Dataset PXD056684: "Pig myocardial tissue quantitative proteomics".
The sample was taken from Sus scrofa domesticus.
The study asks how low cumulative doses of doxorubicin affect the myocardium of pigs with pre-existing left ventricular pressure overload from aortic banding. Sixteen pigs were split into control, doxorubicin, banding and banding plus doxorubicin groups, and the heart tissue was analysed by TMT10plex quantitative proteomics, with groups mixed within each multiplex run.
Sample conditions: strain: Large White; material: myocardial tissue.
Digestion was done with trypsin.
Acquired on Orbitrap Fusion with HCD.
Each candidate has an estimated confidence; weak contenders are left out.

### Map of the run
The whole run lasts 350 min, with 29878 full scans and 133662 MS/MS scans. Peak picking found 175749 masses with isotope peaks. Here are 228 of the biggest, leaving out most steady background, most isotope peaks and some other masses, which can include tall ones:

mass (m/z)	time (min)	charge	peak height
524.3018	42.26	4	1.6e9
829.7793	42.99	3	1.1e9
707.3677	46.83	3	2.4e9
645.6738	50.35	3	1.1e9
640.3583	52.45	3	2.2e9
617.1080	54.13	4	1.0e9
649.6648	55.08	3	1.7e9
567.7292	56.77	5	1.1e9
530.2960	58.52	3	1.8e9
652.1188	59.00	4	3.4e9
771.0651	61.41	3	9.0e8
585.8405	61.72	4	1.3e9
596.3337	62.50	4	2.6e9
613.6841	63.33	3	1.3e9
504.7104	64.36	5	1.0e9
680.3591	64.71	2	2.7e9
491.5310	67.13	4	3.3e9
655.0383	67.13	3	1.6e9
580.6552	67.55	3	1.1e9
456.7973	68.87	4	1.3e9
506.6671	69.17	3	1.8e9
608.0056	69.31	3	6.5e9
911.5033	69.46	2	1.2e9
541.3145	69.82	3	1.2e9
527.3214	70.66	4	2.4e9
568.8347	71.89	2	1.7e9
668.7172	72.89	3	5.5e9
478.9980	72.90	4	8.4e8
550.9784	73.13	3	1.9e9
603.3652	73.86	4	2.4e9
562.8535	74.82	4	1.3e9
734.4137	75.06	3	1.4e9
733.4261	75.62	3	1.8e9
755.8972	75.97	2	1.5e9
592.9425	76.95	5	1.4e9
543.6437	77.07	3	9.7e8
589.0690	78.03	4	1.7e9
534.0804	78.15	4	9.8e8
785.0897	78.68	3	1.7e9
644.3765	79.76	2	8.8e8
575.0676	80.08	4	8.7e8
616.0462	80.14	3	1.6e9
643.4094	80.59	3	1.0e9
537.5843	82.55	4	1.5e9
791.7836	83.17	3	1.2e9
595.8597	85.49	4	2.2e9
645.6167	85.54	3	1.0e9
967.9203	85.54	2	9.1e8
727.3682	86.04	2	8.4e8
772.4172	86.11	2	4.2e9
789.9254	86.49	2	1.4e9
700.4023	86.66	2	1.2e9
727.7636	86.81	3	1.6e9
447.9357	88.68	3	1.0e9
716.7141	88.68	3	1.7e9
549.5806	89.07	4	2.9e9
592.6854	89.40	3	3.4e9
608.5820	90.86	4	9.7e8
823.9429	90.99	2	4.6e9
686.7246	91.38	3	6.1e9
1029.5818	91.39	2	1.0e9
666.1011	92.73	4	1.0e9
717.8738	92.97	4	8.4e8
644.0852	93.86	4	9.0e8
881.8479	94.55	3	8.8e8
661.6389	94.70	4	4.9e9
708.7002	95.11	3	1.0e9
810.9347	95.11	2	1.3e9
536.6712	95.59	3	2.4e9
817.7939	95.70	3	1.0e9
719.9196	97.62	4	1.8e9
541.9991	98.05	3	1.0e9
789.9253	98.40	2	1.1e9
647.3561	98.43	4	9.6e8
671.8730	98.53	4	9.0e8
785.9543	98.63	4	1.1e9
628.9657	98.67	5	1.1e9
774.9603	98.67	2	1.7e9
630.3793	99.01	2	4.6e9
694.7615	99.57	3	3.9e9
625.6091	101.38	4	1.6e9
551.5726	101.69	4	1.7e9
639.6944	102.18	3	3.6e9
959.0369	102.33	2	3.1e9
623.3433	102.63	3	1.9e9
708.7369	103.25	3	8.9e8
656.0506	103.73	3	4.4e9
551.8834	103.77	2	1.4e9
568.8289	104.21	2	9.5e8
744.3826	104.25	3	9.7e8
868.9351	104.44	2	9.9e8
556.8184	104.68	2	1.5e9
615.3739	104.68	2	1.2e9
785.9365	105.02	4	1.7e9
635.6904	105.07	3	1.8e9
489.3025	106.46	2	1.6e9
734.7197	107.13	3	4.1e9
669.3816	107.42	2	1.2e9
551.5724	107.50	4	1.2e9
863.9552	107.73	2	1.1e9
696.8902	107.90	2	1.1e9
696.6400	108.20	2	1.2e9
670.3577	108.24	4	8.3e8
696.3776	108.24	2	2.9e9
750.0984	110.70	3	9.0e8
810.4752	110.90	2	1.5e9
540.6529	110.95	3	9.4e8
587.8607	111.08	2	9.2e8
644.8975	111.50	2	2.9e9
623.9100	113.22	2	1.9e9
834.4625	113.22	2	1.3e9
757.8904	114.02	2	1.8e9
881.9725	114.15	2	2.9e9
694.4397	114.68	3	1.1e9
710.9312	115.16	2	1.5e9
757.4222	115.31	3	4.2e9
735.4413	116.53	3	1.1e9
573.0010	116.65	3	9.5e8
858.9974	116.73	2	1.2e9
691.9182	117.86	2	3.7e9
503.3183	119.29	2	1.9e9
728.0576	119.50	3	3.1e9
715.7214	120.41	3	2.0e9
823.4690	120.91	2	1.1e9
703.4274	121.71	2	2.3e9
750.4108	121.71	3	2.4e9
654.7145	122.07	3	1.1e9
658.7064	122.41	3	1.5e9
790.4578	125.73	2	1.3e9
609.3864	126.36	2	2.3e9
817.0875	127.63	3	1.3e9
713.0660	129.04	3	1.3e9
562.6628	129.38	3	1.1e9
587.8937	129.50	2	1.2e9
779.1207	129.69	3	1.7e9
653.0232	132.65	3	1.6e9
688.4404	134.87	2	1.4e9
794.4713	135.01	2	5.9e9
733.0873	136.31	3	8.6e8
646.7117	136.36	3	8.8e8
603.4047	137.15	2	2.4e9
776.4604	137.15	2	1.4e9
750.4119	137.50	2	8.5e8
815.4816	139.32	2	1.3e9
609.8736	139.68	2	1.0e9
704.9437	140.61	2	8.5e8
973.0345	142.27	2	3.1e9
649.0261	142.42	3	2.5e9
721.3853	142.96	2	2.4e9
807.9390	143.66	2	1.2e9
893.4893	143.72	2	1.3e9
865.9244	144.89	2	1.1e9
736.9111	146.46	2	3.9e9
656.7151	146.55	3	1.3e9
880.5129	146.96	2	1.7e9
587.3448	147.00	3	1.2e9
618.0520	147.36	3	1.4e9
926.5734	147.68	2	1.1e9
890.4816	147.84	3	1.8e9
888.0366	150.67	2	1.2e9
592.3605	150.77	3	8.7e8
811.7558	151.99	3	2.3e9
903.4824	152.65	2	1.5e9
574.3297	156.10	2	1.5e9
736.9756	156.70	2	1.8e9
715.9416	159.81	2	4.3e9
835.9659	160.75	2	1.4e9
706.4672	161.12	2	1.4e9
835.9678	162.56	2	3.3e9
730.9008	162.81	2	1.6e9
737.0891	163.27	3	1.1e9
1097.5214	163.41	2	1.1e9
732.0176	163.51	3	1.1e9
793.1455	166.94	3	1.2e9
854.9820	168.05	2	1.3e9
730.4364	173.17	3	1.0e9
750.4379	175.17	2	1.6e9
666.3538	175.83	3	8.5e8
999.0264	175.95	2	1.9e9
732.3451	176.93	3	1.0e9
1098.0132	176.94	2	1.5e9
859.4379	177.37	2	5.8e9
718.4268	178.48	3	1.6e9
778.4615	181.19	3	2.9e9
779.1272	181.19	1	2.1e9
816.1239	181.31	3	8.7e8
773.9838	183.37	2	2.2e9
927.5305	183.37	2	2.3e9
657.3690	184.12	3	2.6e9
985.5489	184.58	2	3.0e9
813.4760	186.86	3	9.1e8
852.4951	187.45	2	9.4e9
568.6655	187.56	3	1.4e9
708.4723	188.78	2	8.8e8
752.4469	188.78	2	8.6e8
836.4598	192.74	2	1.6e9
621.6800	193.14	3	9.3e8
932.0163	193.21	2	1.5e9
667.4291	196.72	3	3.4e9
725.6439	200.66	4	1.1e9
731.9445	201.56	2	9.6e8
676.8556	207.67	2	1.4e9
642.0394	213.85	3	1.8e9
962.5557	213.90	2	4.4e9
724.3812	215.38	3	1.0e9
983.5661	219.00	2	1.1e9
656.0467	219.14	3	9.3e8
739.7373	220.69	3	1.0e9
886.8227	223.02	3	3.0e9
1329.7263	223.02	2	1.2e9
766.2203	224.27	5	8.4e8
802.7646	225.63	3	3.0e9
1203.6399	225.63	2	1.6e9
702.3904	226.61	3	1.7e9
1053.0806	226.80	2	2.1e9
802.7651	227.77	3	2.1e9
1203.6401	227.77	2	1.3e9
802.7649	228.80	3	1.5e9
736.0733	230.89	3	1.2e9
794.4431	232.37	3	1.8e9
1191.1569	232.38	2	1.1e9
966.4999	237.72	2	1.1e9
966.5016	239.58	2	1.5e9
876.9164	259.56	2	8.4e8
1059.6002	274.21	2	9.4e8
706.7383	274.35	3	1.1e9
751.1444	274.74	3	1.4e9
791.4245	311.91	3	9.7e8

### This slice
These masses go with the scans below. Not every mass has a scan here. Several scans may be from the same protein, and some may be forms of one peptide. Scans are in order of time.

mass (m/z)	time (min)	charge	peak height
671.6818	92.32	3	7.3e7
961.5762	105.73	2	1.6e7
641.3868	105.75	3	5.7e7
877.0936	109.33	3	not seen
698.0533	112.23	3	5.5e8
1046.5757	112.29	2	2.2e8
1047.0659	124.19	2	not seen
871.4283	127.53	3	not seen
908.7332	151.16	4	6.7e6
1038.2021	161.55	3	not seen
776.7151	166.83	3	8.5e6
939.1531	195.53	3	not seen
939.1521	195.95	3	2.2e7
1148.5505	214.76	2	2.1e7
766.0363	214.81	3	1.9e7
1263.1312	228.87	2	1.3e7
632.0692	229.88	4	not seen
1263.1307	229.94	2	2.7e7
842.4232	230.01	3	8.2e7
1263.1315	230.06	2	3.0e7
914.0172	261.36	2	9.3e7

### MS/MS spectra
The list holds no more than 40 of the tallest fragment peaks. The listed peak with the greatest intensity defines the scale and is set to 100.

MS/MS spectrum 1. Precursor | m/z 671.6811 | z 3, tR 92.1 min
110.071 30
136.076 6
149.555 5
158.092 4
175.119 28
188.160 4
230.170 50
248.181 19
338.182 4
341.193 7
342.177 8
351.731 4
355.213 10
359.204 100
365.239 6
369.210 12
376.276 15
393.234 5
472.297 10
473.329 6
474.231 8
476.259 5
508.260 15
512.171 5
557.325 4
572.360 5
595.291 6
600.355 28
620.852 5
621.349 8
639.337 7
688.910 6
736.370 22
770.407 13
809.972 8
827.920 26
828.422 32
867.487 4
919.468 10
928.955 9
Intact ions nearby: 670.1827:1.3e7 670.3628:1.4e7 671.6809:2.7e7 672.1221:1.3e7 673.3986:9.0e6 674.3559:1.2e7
Call: [TMT6plex]-YDLDFK[TMT6plex]SPDDPSR
How sure: confident, 99%
From: Beta-enolase (ENO3, Q1KYT0)
Assignments:
136.08,Y immonium
158.09,y1-NH3
175.12,y1
230.17,cleaved tag
341.19,y3-H2O
342.18,y3-NH3
359.20,y3
365.24,a1
393.23,b1
474.23,y4
508.26,b2
620.85,b6^2+
621.35,b3
639.34,y9^2+
736.37,b4
770.41,b9^2+
827.92,b10^2+
828.42,b10^2+ 13C

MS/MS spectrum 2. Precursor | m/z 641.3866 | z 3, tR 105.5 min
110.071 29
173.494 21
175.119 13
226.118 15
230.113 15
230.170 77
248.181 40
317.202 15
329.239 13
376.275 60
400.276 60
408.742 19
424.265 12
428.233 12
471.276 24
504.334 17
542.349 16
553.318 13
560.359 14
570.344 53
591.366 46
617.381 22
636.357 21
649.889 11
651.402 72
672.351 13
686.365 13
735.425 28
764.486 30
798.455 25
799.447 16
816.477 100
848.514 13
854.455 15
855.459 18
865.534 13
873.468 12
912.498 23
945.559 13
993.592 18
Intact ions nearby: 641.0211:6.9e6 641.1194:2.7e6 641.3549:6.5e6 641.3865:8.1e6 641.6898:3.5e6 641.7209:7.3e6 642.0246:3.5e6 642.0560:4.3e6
Call: [TMT6plex]-VAPPGLTQIPQSQK[TMT6plex]
How sure: confident, 99%
From: Sodium/potassium-transporting ATPase subunit beta-1 (ATP1B1, P05027)
Assignments:
226.12,int. PQ
230.11,int. TQ
230.17,cleaved tag
329.24,b1
376.28,y1
400.28,b2
408.74,y5^2+
504.33,y2
591.37,y3
651.40,b5
764.49,b6
799.45,y5-NH3
816.48,y5
865.53,b7
993.59,b8
Likely interfering peptide: [TMT6plex]-SPGVIDNPLVM[Oxidation]HQLR, charge 3, m/z 641.02; its peaks: y1 175.12, b3 471.28, y4 553.32, b4 570.34, b6 798.46, b7 912.50

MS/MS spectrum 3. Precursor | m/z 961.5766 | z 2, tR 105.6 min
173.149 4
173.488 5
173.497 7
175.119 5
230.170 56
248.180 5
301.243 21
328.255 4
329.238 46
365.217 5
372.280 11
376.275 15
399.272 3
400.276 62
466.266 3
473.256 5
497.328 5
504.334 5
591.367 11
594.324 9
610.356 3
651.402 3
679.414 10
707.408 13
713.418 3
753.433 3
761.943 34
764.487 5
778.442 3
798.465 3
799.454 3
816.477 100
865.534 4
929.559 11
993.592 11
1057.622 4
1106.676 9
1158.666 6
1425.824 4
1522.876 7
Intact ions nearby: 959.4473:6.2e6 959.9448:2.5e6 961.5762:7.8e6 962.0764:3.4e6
Same neutral mass as scan 2, in a different charge state and at about the same time. The peaks in common include that scan's b5, b6, b7, b8, y1, y2, y3 and y5.
Call: [TMT6plex]-VAPPGLTQIPQSQK[TMT6plex]
How sure: confident, 99%
From: Sodium/potassium-transporting ATPase subunit beta-1 (ATP1B1, P05027)
Assignments:
230.17,cleaved tag
301.24,a1
329.24,b1
365.22,int. PPGL
372.28,a2
376.28,y1
400.28,b2
466.27,int. PPGLT
497.33,b3
504.33,y2
591.37,y3
594.32,int. PPGLTQ
610.36,int. PGLTQI
651.40,b5
713.42,y11^2+
753.43,y12-NH3^2+
761.94,y12^2+
764.49,b6
798.47,y5-H2O
799.45,y5-NH3
816.48,y5
865.53,b7
929.56,y6
993.59,b8
1057.62,y7
1106.68,b9
1158.67,y8
1425.82,y11
1522.88,y12

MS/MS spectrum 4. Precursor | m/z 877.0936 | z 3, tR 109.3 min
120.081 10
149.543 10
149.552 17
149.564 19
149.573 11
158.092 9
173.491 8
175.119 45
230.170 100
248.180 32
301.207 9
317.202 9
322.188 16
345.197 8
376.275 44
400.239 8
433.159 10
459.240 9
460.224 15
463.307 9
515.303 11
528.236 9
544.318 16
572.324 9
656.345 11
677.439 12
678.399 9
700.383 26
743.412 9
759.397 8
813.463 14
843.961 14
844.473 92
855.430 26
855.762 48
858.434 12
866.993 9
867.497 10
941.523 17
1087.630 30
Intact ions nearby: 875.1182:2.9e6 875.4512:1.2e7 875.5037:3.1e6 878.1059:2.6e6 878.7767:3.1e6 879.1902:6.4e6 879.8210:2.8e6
Call: [TMT6plex]-DDM[Oxidation]IFEDC[Carbamidomethyl]GNVPSELK[TMT6plex]ER isolated at M+1
How sure: likely, 70%
Other possibilities: another sequence or form - unlikely, 30%
From: Sodium/potassium-transporting ATPase subunit beta-1 (ATP1B1, P05027), if the peptide is right
Assignments:
120.08,F immonium
158.09,y1-NH3
175.12,y1
230.17,cleaved tag
317.20,a1
345.20,b1
460.22,b2
544.32,y7^2+
656.35,b4-CH4SO
759.40,y11^2+
855.43,prec-CH4SO^3+
855.76,prec-CH4SO^3+ 13C
1087.63,y7

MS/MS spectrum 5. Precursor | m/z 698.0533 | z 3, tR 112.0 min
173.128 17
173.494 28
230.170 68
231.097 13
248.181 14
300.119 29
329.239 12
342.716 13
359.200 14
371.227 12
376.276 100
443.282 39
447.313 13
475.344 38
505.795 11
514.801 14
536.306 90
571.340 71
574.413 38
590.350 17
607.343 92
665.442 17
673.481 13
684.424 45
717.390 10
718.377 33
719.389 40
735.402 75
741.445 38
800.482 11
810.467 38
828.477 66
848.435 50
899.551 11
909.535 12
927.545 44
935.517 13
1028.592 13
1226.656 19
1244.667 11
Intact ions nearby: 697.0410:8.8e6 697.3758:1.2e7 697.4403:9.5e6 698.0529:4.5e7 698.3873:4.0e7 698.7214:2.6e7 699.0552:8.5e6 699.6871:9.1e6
Call: [TMT6plex]-VNQIGSVTESIQAC[Carbamidomethyl]K[TMT6plex]
How sure: possible, 50%
Other possibilities: [TMT6plex]-VNQIGSVTESLQAC[Carbamidomethyl]K[TMT6plex] - possible, 50%
Mass alone cannot separate the I and L versions.
From: Beta-enolase (ENO3, Q1KYT0)
Assignments under the best match:
230.17,cleaved tag
231.10,int. TE
329.24,b1
376.28,y1
443.28,b2
536.31,y2
571.34,b3
607.34,y3
684.42,b4
717.39,y4-H2O
718.38,y4-NH3
735.40,y4
741.45,b5
800.48,a6
810.47,b6-H2O
828.48,b6
899.55,a7
909.54,b7-H2O
927.55,b7
935.52,y6
1028.59,b8
1226.66,b10-H2O
1244.67,b10

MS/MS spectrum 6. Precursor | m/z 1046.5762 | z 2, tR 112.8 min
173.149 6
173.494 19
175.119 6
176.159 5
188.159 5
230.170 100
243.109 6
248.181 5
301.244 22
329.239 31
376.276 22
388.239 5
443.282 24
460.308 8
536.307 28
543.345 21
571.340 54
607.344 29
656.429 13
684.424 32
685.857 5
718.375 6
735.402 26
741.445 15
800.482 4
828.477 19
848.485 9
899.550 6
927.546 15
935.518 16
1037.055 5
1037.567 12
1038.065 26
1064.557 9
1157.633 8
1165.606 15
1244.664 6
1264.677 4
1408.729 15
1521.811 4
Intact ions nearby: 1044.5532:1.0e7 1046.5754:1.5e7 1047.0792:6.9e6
Call: [TMT6plex]-VNQIGSVTESIQAC[Carbamidomethyl]K[TMT6plex]
How sure: possible, 50%
Other possibilities: [TMT6plex]-VNQIGSVTESLQAC[Carbamidomethyl]K[TMT6plex] - possible, 50%
Mass alone cannot separate the I and L versions.
From: Beta-enolase (ENO3, Q1KYT0)
Assignments under the best match:
230.17,cleaved tag
243.11,int. NQ
301.24,a1
329.24,b1
376.28,y1
443.28,b2
536.31,y2
543.35,a3
571.34,b3
607.34,y3
656.43,a4
684.42,b4
718.38,y4-NH3
735.40,y4
741.45,b5
800.48,a6
828.48,b6
848.49,y5
899.55,a7
927.55,b7
935.52,y6
1037.57,prec-H2O^2+
1038.07,prec-NH3^2+
1064.56,y7
1157.63,b9
1165.61,y8
1244.66,b10
1264.68,y9
1408.73,y11
1521.81,y12

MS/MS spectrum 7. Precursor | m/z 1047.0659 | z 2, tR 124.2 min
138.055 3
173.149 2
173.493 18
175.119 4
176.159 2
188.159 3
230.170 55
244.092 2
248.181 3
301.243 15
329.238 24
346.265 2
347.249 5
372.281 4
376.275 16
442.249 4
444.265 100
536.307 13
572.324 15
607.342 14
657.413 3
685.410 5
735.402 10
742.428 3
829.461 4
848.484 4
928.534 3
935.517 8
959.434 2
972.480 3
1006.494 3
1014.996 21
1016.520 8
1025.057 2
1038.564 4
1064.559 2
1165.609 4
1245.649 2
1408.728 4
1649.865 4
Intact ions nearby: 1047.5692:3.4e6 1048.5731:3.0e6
Call: [TMT6plex]-VN[Deamidated]QIGSVTESIQAC[Carbamidomethyl]K[TMT6plex]
How sure: possible, 50%
Other possibilities: [TMT6plex]-VN[Deamidated]QIGSVTESLQAC[Carbamidomethyl]K[TMT6plex] - possible, 50%
Mass alone cannot separate the I and L versions.
From: Beta-enolase (ENO3, Q1KYT0)
Assignments under the best match:
230.17,cleaved tag
244.09,int. N[Deamidated]Q
301.24,a1
329.24,b1
376.28,y1
444.27,b2
536.31,y2
572.32,b3
607.34,y3
657.41,a4
685.41,b4
735.40,y4
742.43,b5
829.46,b6
848.48,y5
928.53,b7
935.52,y6
1038.56,prec-NH3^2+
1064.56,y7
1165.61,y8
1245.65,b10
1408.73,y11
1649.87,y13

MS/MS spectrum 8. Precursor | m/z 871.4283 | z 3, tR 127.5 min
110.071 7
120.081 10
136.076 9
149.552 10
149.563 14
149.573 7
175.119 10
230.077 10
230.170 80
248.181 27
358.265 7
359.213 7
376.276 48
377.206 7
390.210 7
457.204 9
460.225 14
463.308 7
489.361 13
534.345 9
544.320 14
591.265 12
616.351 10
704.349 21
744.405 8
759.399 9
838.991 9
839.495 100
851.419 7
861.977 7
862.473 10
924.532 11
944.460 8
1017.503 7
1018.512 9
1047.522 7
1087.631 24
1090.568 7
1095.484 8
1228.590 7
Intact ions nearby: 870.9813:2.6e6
Call: [TMT6plex]-DDMIFEDC[Carbamidomethyl]GNVPSELK[TMT6plex]ER
How sure: probable, 90%
From: Sodium/potassium-transporting ATPase subunit beta-1 (ATP1B1, P05027)
Assignments:
120.08,F immonium
175.12,y1
230.17,cleaved tag
460.23,b2
544.32,y7^2+
591.27,b3
704.35,b4
759.40,y11^2+
851.42,b5
1087.63,y7
1095.48,b7

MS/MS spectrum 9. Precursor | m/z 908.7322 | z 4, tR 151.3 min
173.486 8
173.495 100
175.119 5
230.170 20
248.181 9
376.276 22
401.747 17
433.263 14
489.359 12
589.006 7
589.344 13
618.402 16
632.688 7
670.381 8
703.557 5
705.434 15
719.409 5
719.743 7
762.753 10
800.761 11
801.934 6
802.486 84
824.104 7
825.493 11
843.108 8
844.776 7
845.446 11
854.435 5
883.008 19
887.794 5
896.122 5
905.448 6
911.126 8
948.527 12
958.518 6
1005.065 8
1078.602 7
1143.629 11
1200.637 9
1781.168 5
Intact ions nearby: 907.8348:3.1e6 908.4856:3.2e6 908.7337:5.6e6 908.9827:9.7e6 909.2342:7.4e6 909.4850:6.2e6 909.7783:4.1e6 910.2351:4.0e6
Call: [TMT6plex]-YK[TMT6plex]DLAQK[TMT6plex]DDMIFEDC[Carbamidomethyl]GNVPSELK[TMT6plex]
How sure: confident, 99%
From: Sodium/potassium-transporting ATPase subunit beta-1 (ATP1B1, P05027)
Assignments:
230.17,cleaved tag
376.28,y1
401.75,y5^2+
433.26,b3^2+
489.36,y2
589.01,b9^3+
589.34,b9^3+ 13C
618.40,y3
632.69,b10^3+
670.38,b11^3+
705.43,y4
719.41,b12^3+
719.74,b12^3+ 13C
800.76,b14^3+
802.49,y5
825.49,b8^2+
883.01,b9^2+
911.13,b17^3+
948.53,b10^2+
1005.07,b11^2+
1078.60,b12^2+
1200.64,b14^2+

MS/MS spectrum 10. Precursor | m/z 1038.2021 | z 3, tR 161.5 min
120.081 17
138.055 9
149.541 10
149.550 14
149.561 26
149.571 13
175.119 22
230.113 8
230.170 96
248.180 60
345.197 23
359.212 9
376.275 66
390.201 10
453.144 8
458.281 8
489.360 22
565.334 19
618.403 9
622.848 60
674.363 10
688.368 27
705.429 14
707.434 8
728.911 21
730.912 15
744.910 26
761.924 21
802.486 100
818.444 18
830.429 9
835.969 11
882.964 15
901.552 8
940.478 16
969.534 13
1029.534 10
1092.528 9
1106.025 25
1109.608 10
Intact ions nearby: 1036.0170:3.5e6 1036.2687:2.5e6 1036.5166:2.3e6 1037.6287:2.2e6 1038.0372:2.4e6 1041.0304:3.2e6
Call: [TMT6plex]-DLAQK[TMT6plex]DDMIFEDC[Carbamidomethyl]GNVPSELK[TMT6plex] isolated at M+1
How sure: confident, 99%
From: Sodium/potassium-transporting ATPase subunit beta-1 (ATP1B1, P05027)
Assignments:
120.08,F immonium
230.17,cleaved tag
345.20,b1
376.28,y1
390.20,int. IFE
458.28,b2
489.36,y2
565.33,b6^2+
618.40,y3
622.85,b7^2+
688.37,b8^2+
705.43,y4
744.91,b9^2+
802.49,y5
818.44,b10^2+
882.96,b11^2+
901.55,y6
940.48,b12^2+
1106.03,b15^2+

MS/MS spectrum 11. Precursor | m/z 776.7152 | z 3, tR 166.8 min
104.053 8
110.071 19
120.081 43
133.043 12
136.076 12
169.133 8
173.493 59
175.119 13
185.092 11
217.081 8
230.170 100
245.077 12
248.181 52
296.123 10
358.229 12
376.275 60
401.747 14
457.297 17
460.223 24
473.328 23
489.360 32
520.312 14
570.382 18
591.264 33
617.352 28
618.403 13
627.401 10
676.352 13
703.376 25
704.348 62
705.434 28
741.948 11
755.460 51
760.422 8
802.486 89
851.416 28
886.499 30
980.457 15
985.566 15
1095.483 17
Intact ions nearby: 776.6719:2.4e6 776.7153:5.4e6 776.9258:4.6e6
Call: [TMT6plex]-DDMIFEDC[Carbamidomethyl]GNVPSELK[TMT6plex] isolated at M+1
How sure: confident, 99%
From: Sodium/potassium-transporting ATPase subunit beta-1 (ATP1B1, P05027)
Assignments:
104.05,M immonium
120.08,F immonium
133.04,C(cam) immonium
185.09,int. PS
217.08,int. SE
230.17,cleaved tag
245.08,int. ED
376.28,y1
401.75,y5^2+
460.22,b2
489.36,y2
591.26,b3
618.40,y3
676.35,a4
704.35,b4
705.43,y4
802.49,y5
851.42,b5
980.46,b6
1095.48,b7

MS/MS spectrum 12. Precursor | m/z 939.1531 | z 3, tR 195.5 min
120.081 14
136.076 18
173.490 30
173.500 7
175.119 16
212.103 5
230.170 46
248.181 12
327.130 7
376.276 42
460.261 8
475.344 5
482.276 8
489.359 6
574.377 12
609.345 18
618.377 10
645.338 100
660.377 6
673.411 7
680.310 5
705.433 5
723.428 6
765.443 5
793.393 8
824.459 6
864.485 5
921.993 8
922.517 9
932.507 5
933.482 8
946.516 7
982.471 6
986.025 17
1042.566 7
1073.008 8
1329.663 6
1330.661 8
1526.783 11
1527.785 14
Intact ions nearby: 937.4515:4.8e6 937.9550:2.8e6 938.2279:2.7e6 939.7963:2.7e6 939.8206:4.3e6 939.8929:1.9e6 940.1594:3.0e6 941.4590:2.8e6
Call: [TMT6plex]-TEISFRPNDPQSYESYVVSIVR
How sure: probable, 90%
From: Sodium/potassium-transporting ATPase subunit beta-1 (ATP1B1, P05027)
Assignments:
120.08,F immonium
136.08,Y immonium
175.12,y1
230.17,cleaved tag
327.13,int. PND
460.26,b2
482.28,b6^2+
645.34,b9^2+
660.38,b4
933.48,prec-NH3^3+
946.52,b6-NH3
982.47,b15-NH3^2+
1526.78,y13
1527.79,y13 13C

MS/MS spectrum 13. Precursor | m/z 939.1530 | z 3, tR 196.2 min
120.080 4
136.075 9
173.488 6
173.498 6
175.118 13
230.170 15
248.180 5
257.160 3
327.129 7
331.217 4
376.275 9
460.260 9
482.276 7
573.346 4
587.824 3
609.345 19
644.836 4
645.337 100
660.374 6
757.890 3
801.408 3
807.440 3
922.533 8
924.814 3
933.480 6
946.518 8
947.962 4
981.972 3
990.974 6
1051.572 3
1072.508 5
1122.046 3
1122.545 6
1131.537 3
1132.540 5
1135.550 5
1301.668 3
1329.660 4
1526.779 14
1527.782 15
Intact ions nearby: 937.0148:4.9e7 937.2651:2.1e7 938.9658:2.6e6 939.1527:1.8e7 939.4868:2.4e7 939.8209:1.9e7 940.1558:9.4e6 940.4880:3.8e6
The same precursor as scan 12. Shared peaks include that scan's b2, b4, b6^2+, b9^2+, y1 and y13.
Call: [TMT6plex]-TEISFRPNDPQSYESYVVSIVR
How sure: confident, 99%
From: Sodium/potassium-transporting ATPase subunit beta-1 (ATP1B1, P05027)
Assignments:
120.08,F immonium
136.08,Y immonium
175.12,y1
230.17,cleaved tag
257.16,y2-NH3
327.13,int. PND
331.22,b1
460.26,b2
482.28,b6^2+
573.35,b3
587.82,b8^2+
645.34,b9^2+
660.37,b4
757.89,b11^2+
801.41,b12^2+
807.44,b5
922.53,y8
933.48,prec-NH3^3+
946.52,b6-NH3
981.97,b15-H2O^2+
990.97,b15^2+
1051.57,y9
1072.51,b16^2+
1122.05,b17^2+
1122.55,b17^2+ 13C
1301.67,y11
1526.78,y13
1527.78,y13 13C

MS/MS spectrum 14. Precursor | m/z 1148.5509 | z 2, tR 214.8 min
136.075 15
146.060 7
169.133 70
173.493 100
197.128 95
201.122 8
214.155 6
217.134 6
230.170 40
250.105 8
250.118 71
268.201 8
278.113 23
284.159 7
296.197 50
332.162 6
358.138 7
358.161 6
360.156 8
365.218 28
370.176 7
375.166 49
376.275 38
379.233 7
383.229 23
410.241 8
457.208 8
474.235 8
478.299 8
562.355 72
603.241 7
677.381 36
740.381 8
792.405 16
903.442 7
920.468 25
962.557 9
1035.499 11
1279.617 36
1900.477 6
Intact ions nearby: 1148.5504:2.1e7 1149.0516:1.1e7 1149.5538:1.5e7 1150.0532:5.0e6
Call: NYPVVSIEDPFDQDDWK[TMT6plex]
How sure: confident, 99%
From: Beta-enolase (ENO3, Q1KYT0)
Assignments:
136.08,Y immonium
169.13,int. PV-CO
197.13,int. PV
201.12,int. SI
230.17,cleaved tag
250.12,a2
278.11,b2
296.20,int. PVV
358.14,b3-NH3
358.16,int. IED
360.16,int. DPF
375.17,b3
376.28,y1
383.23,int. PVVS
457.21,b4-NH3
474.24,b4
562.36,y2
603.24,int. PFDQD
677.38,y3
792.41,y4
903.44,y5-NH3
920.47,y5
1035.50,y6
1279.62,y8

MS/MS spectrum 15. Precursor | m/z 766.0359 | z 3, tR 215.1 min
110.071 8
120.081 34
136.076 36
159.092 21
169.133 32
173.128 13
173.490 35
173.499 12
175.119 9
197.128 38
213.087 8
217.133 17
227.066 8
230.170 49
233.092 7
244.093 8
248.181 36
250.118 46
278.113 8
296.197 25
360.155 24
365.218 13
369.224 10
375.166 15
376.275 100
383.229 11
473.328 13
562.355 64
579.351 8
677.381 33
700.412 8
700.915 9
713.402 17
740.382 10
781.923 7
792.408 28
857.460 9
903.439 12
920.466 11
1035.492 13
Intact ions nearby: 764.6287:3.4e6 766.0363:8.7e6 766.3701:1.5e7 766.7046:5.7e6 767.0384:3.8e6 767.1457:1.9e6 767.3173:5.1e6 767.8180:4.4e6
The same neutral mass as scan 14, in a different charge state and at about the same time. The peaks in common include scan 14's b2, b3, y1, y2, y3, y4, y5 and y6.
Call: NYPVVSIEDPFDQDDWK[TMT6plex]
How sure: confident, 99%
From: Beta-enolase (ENO3, Q1KYT0)
Assignments:
120.08,F immonium
136.08,Y immonium
159.09,W immonium
169.13,int. PV-CO
197.13,int. PV
213.09,int. DP
230.17,cleaved tag
244.09,int. DQ
250.12,a2
278.11,b2
296.20,int. PVV
360.16,int. DPF
375.17,b3
376.28,y1
383.23,int. PVVS
562.36,y2
677.38,y3
792.41,y4
903.44,y5-NH3
920.47,y5
1035.49,y6

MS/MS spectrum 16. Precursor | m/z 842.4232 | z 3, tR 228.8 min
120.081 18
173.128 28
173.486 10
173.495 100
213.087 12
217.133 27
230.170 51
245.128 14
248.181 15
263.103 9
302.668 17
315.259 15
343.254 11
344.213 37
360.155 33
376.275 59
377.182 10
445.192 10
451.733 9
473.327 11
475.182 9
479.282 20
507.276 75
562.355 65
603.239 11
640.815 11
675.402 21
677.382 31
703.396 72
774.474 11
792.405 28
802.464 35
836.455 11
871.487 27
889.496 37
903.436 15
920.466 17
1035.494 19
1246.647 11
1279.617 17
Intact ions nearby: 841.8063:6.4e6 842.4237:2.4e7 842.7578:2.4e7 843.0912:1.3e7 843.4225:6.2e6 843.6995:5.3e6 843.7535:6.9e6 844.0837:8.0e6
Relative to scan 14, the neutral mass is about 229.16 Da heavier. The peaks in common include scan 14's y1, y2, y3, y4, y5, y6 and y8. Moved by the same mass: scan 14's b2 to 507.28, b4 to 703.40.
Call: [TMT6plex]-NYPVVSIEDPFDQDDWK[TMT6plex]
How sure: confident, 99%
From: Beta-enolase (ENO3, Q1KYT0)
Assignments:
120.08,F immonium
213.09,int. DP
217.13,int. PF-CO
230.17,cleaved tag
245.13,int. PF
263.10,int. FD
344.21,b1
360.16,int. DPF
376.28,y1
445.19,int. SIED
451.73,y5-H2O^2+
475.18,int. DPFD
479.28,a2
507.28,b2
562.36,y2
603.24,int. PFDQD
675.40,a4
677.38,y3
703.40,b4
774.47,a5
792.41,y4
802.46,b5
871.49,b6-H2O
889.50,b6
903.44,y5-NH3
920.47,y5
1035.49,y6
1246.65,b9
1279.62,y8

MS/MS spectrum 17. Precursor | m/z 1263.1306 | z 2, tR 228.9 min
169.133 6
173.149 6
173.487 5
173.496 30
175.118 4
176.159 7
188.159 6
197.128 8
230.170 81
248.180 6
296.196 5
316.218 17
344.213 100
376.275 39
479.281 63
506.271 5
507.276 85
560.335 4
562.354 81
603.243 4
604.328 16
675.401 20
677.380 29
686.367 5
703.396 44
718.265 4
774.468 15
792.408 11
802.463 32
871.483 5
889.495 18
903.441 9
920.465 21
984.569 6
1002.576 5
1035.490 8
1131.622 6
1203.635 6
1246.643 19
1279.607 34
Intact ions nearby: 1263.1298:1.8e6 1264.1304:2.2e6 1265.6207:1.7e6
Same neutral mass as scan 16, in a different charge state and at about the same time. Shared peaks include scan 16's b9, y1, y2, y3, y4, y5, y6 and y8.
Call: [TMT6plex]-NYPVVSIEDPFDQDDWK[TMT6plex]
How sure: confident, 99%
From: Beta-enolase (ENO3, Q1KYT0)
Assignments:
169.13,int. PV-CO
197.13,int. PV
230.17,cleaved tag
296.20,int. PVV
316.22,a1
344.21,b1
376.28,y1
479.28,a2
507.28,b2
562.35,y2
603.24,int. PFDQD
604.33,b3
675.40,a4
677.38,y3
686.37,b4-NH3
703.40,b4
718.27,int. PFDQDD
774.47,a5
792.41,y4
802.46,b5
871.48,b6-H2O
889.50,b6
903.44,y5-NH3
920.47,y5
984.57,b7-H2O
1002.58,b7
1035.49,y6
1131.62,b8
1246.64,b9
1279.61,y8

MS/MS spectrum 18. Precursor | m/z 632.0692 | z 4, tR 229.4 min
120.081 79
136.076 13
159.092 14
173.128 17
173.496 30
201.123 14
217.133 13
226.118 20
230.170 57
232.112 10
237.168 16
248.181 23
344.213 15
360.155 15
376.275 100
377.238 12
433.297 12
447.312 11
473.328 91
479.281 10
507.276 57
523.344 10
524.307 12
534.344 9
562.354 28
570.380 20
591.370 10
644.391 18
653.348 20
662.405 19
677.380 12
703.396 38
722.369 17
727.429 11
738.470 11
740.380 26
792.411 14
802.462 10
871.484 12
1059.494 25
Same neutral mass as scan 16, at another charge. Recurring here: scan 16's b1, b2, b4, b5, y1, y2, y3 and y4.
Call: [TMT6plex]-NYPVVSIEDPFDQDDWK[TMT6plex]
How sure: confident, 99%
From: Beta-enolase (ENO3, Q1KYT0)
Assignments:
120.08,F immonium
136.08,Y immonium
159.09,W immonium
173.13,int. SI-CO
201.12,int. SI
230.17,cleaved tag
344.21,b1
360.16,int. DPF
376.28,y1
479.28,a2
507.28,b2
562.35,y2
677.38,y3
703.40,b4
792.41,y4
802.46,b5
871.48,b6-H2O

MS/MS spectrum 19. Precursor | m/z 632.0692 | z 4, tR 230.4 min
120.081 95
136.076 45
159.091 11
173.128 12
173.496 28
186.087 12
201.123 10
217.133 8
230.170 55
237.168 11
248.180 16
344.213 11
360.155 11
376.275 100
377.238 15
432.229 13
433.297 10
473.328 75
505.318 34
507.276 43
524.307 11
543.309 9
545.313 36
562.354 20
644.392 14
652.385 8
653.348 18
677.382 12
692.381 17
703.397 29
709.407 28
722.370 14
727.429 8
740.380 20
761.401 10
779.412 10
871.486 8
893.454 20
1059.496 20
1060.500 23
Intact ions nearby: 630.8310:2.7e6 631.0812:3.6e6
The same precursor as scan 18. The peaks in common include that scan's b1, b2, b4, y1, y2 and y3.
Call: [TMT6plex]-NYPVVSIEDPFDQDDWK[TMT6plex]
How sure: probable, 90%
From: Beta-enolase (ENO3, Q1KYT0)
Assignments:
120.08,F immonium
136.08,Y immonium
159.09,W immonium
230.17,cleaved tag
344.21,b1
360.16,int. DPF
376.28,y1
507.28,b2
562.35,y2
677.38,y3
703.40,b4
871.49,b6-H2O

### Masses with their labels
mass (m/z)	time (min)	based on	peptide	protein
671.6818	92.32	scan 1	[TMT6plex]-YDLDFK[TMT6plex]SPDDPSR	ENO3
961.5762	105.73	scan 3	[TMT6plex]-VAPPGLTQIPQSQK[TMT6plex]	ATP1B1
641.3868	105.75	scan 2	[TMT6plex]-VAPPGLTQIPQSQK[TMT6plex]	ATP1B1
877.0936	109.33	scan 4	[TMT6plex]-DDM[Oxidation]IFEDC[Carbamidomethyl]GNVPSELK[TMT6plex]ER isolated at M+1 (uncertain)	ATP1B1, if the peptide is right
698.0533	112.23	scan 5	[TMT6plex]-VNQIGSVTESIQAC[Carbamidomethyl]K[TMT6plex] (I or L uncertain)	ENO3
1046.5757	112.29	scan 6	[TMT6plex]-VNQIGSVTESIQAC[Carbamidomethyl]K[TMT6plex] (I or L uncertain)	ENO3
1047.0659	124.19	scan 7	[TMT6plex]-VN[Deamidated]QIGSVTESIQAC[Carbamidomethyl]K[TMT6plex] (I or L uncertain)	ENO3
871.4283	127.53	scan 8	[TMT6plex]-DDMIFEDC[Carbamidomethyl]GNVPSELK[TMT6plex]ER	ATP1B1
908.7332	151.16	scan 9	[TMT6plex]-YK[TMT6plex]DLAQK[TMT6plex]DDMIFEDC[Carbamidomethyl]GNVPSELK[TMT6plex]	ATP1B1
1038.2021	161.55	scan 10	[TMT6plex]-DLAQK[TMT6plex]DDMIFEDC[Carbamidomethyl]GNVPSELK[TMT6plex] isolated at M+1	ATP1B1
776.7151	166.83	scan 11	[TMT6plex]-DDMIFEDC[Carbamidomethyl]GNVPSELK[TMT6plex] isolated at M+1	ATP1B1
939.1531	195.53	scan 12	[TMT6plex]-TEISFRPNDPQSYESYVVSIVR	ATP1B1
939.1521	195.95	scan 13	[TMT6plex]-TEISFRPNDPQSYESYVVSIVR	ATP1B1
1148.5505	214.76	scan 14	NYPVVSIEDPFDQDDWK[TMT6plex]	ENO3
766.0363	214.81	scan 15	NYPVVSIEDPFDQDDWK[TMT6plex]	ENO3
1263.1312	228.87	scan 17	[TMT6plex]-NYPVVSIEDPFDQDDWK[TMT6plex]	ENO3
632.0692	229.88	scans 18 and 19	[TMT6plex]-NYPVVSIEDPFDQDDWK[TMT6plex]	ENO3
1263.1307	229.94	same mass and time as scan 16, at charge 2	[TMT6plex]-NYPVVSIEDPFDQDDWK[TMT6plex]	ENO3
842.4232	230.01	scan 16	[TMT6plex]-NYPVVSIEDPFDQDDWK[TMT6plex]	ENO3
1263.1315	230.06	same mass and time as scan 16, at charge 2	[TMT6plex]-NYPVVSIEDPFDQDDWK[TMT6plex]	ENO3
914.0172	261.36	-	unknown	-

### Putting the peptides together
- Scans 1, 5, 6, 7, 14, 15, 16, 17, 18 and 19: 3 peptides of Beta-enolase (ENO3, Q1KYT0). These scans cover residues 257-269, 286-302 and 344-358 of its 434 residues.
- Scans 2, 3, 8, 9, 10, 11, 12 and 13: 6 peptides of Sodium/potassium-transporting ATPase subunit beta-1 (ATP1B1, P05027). These scans cover residues 72-107 and 112-136 of its 303 residues. Scan 4 may belong here too.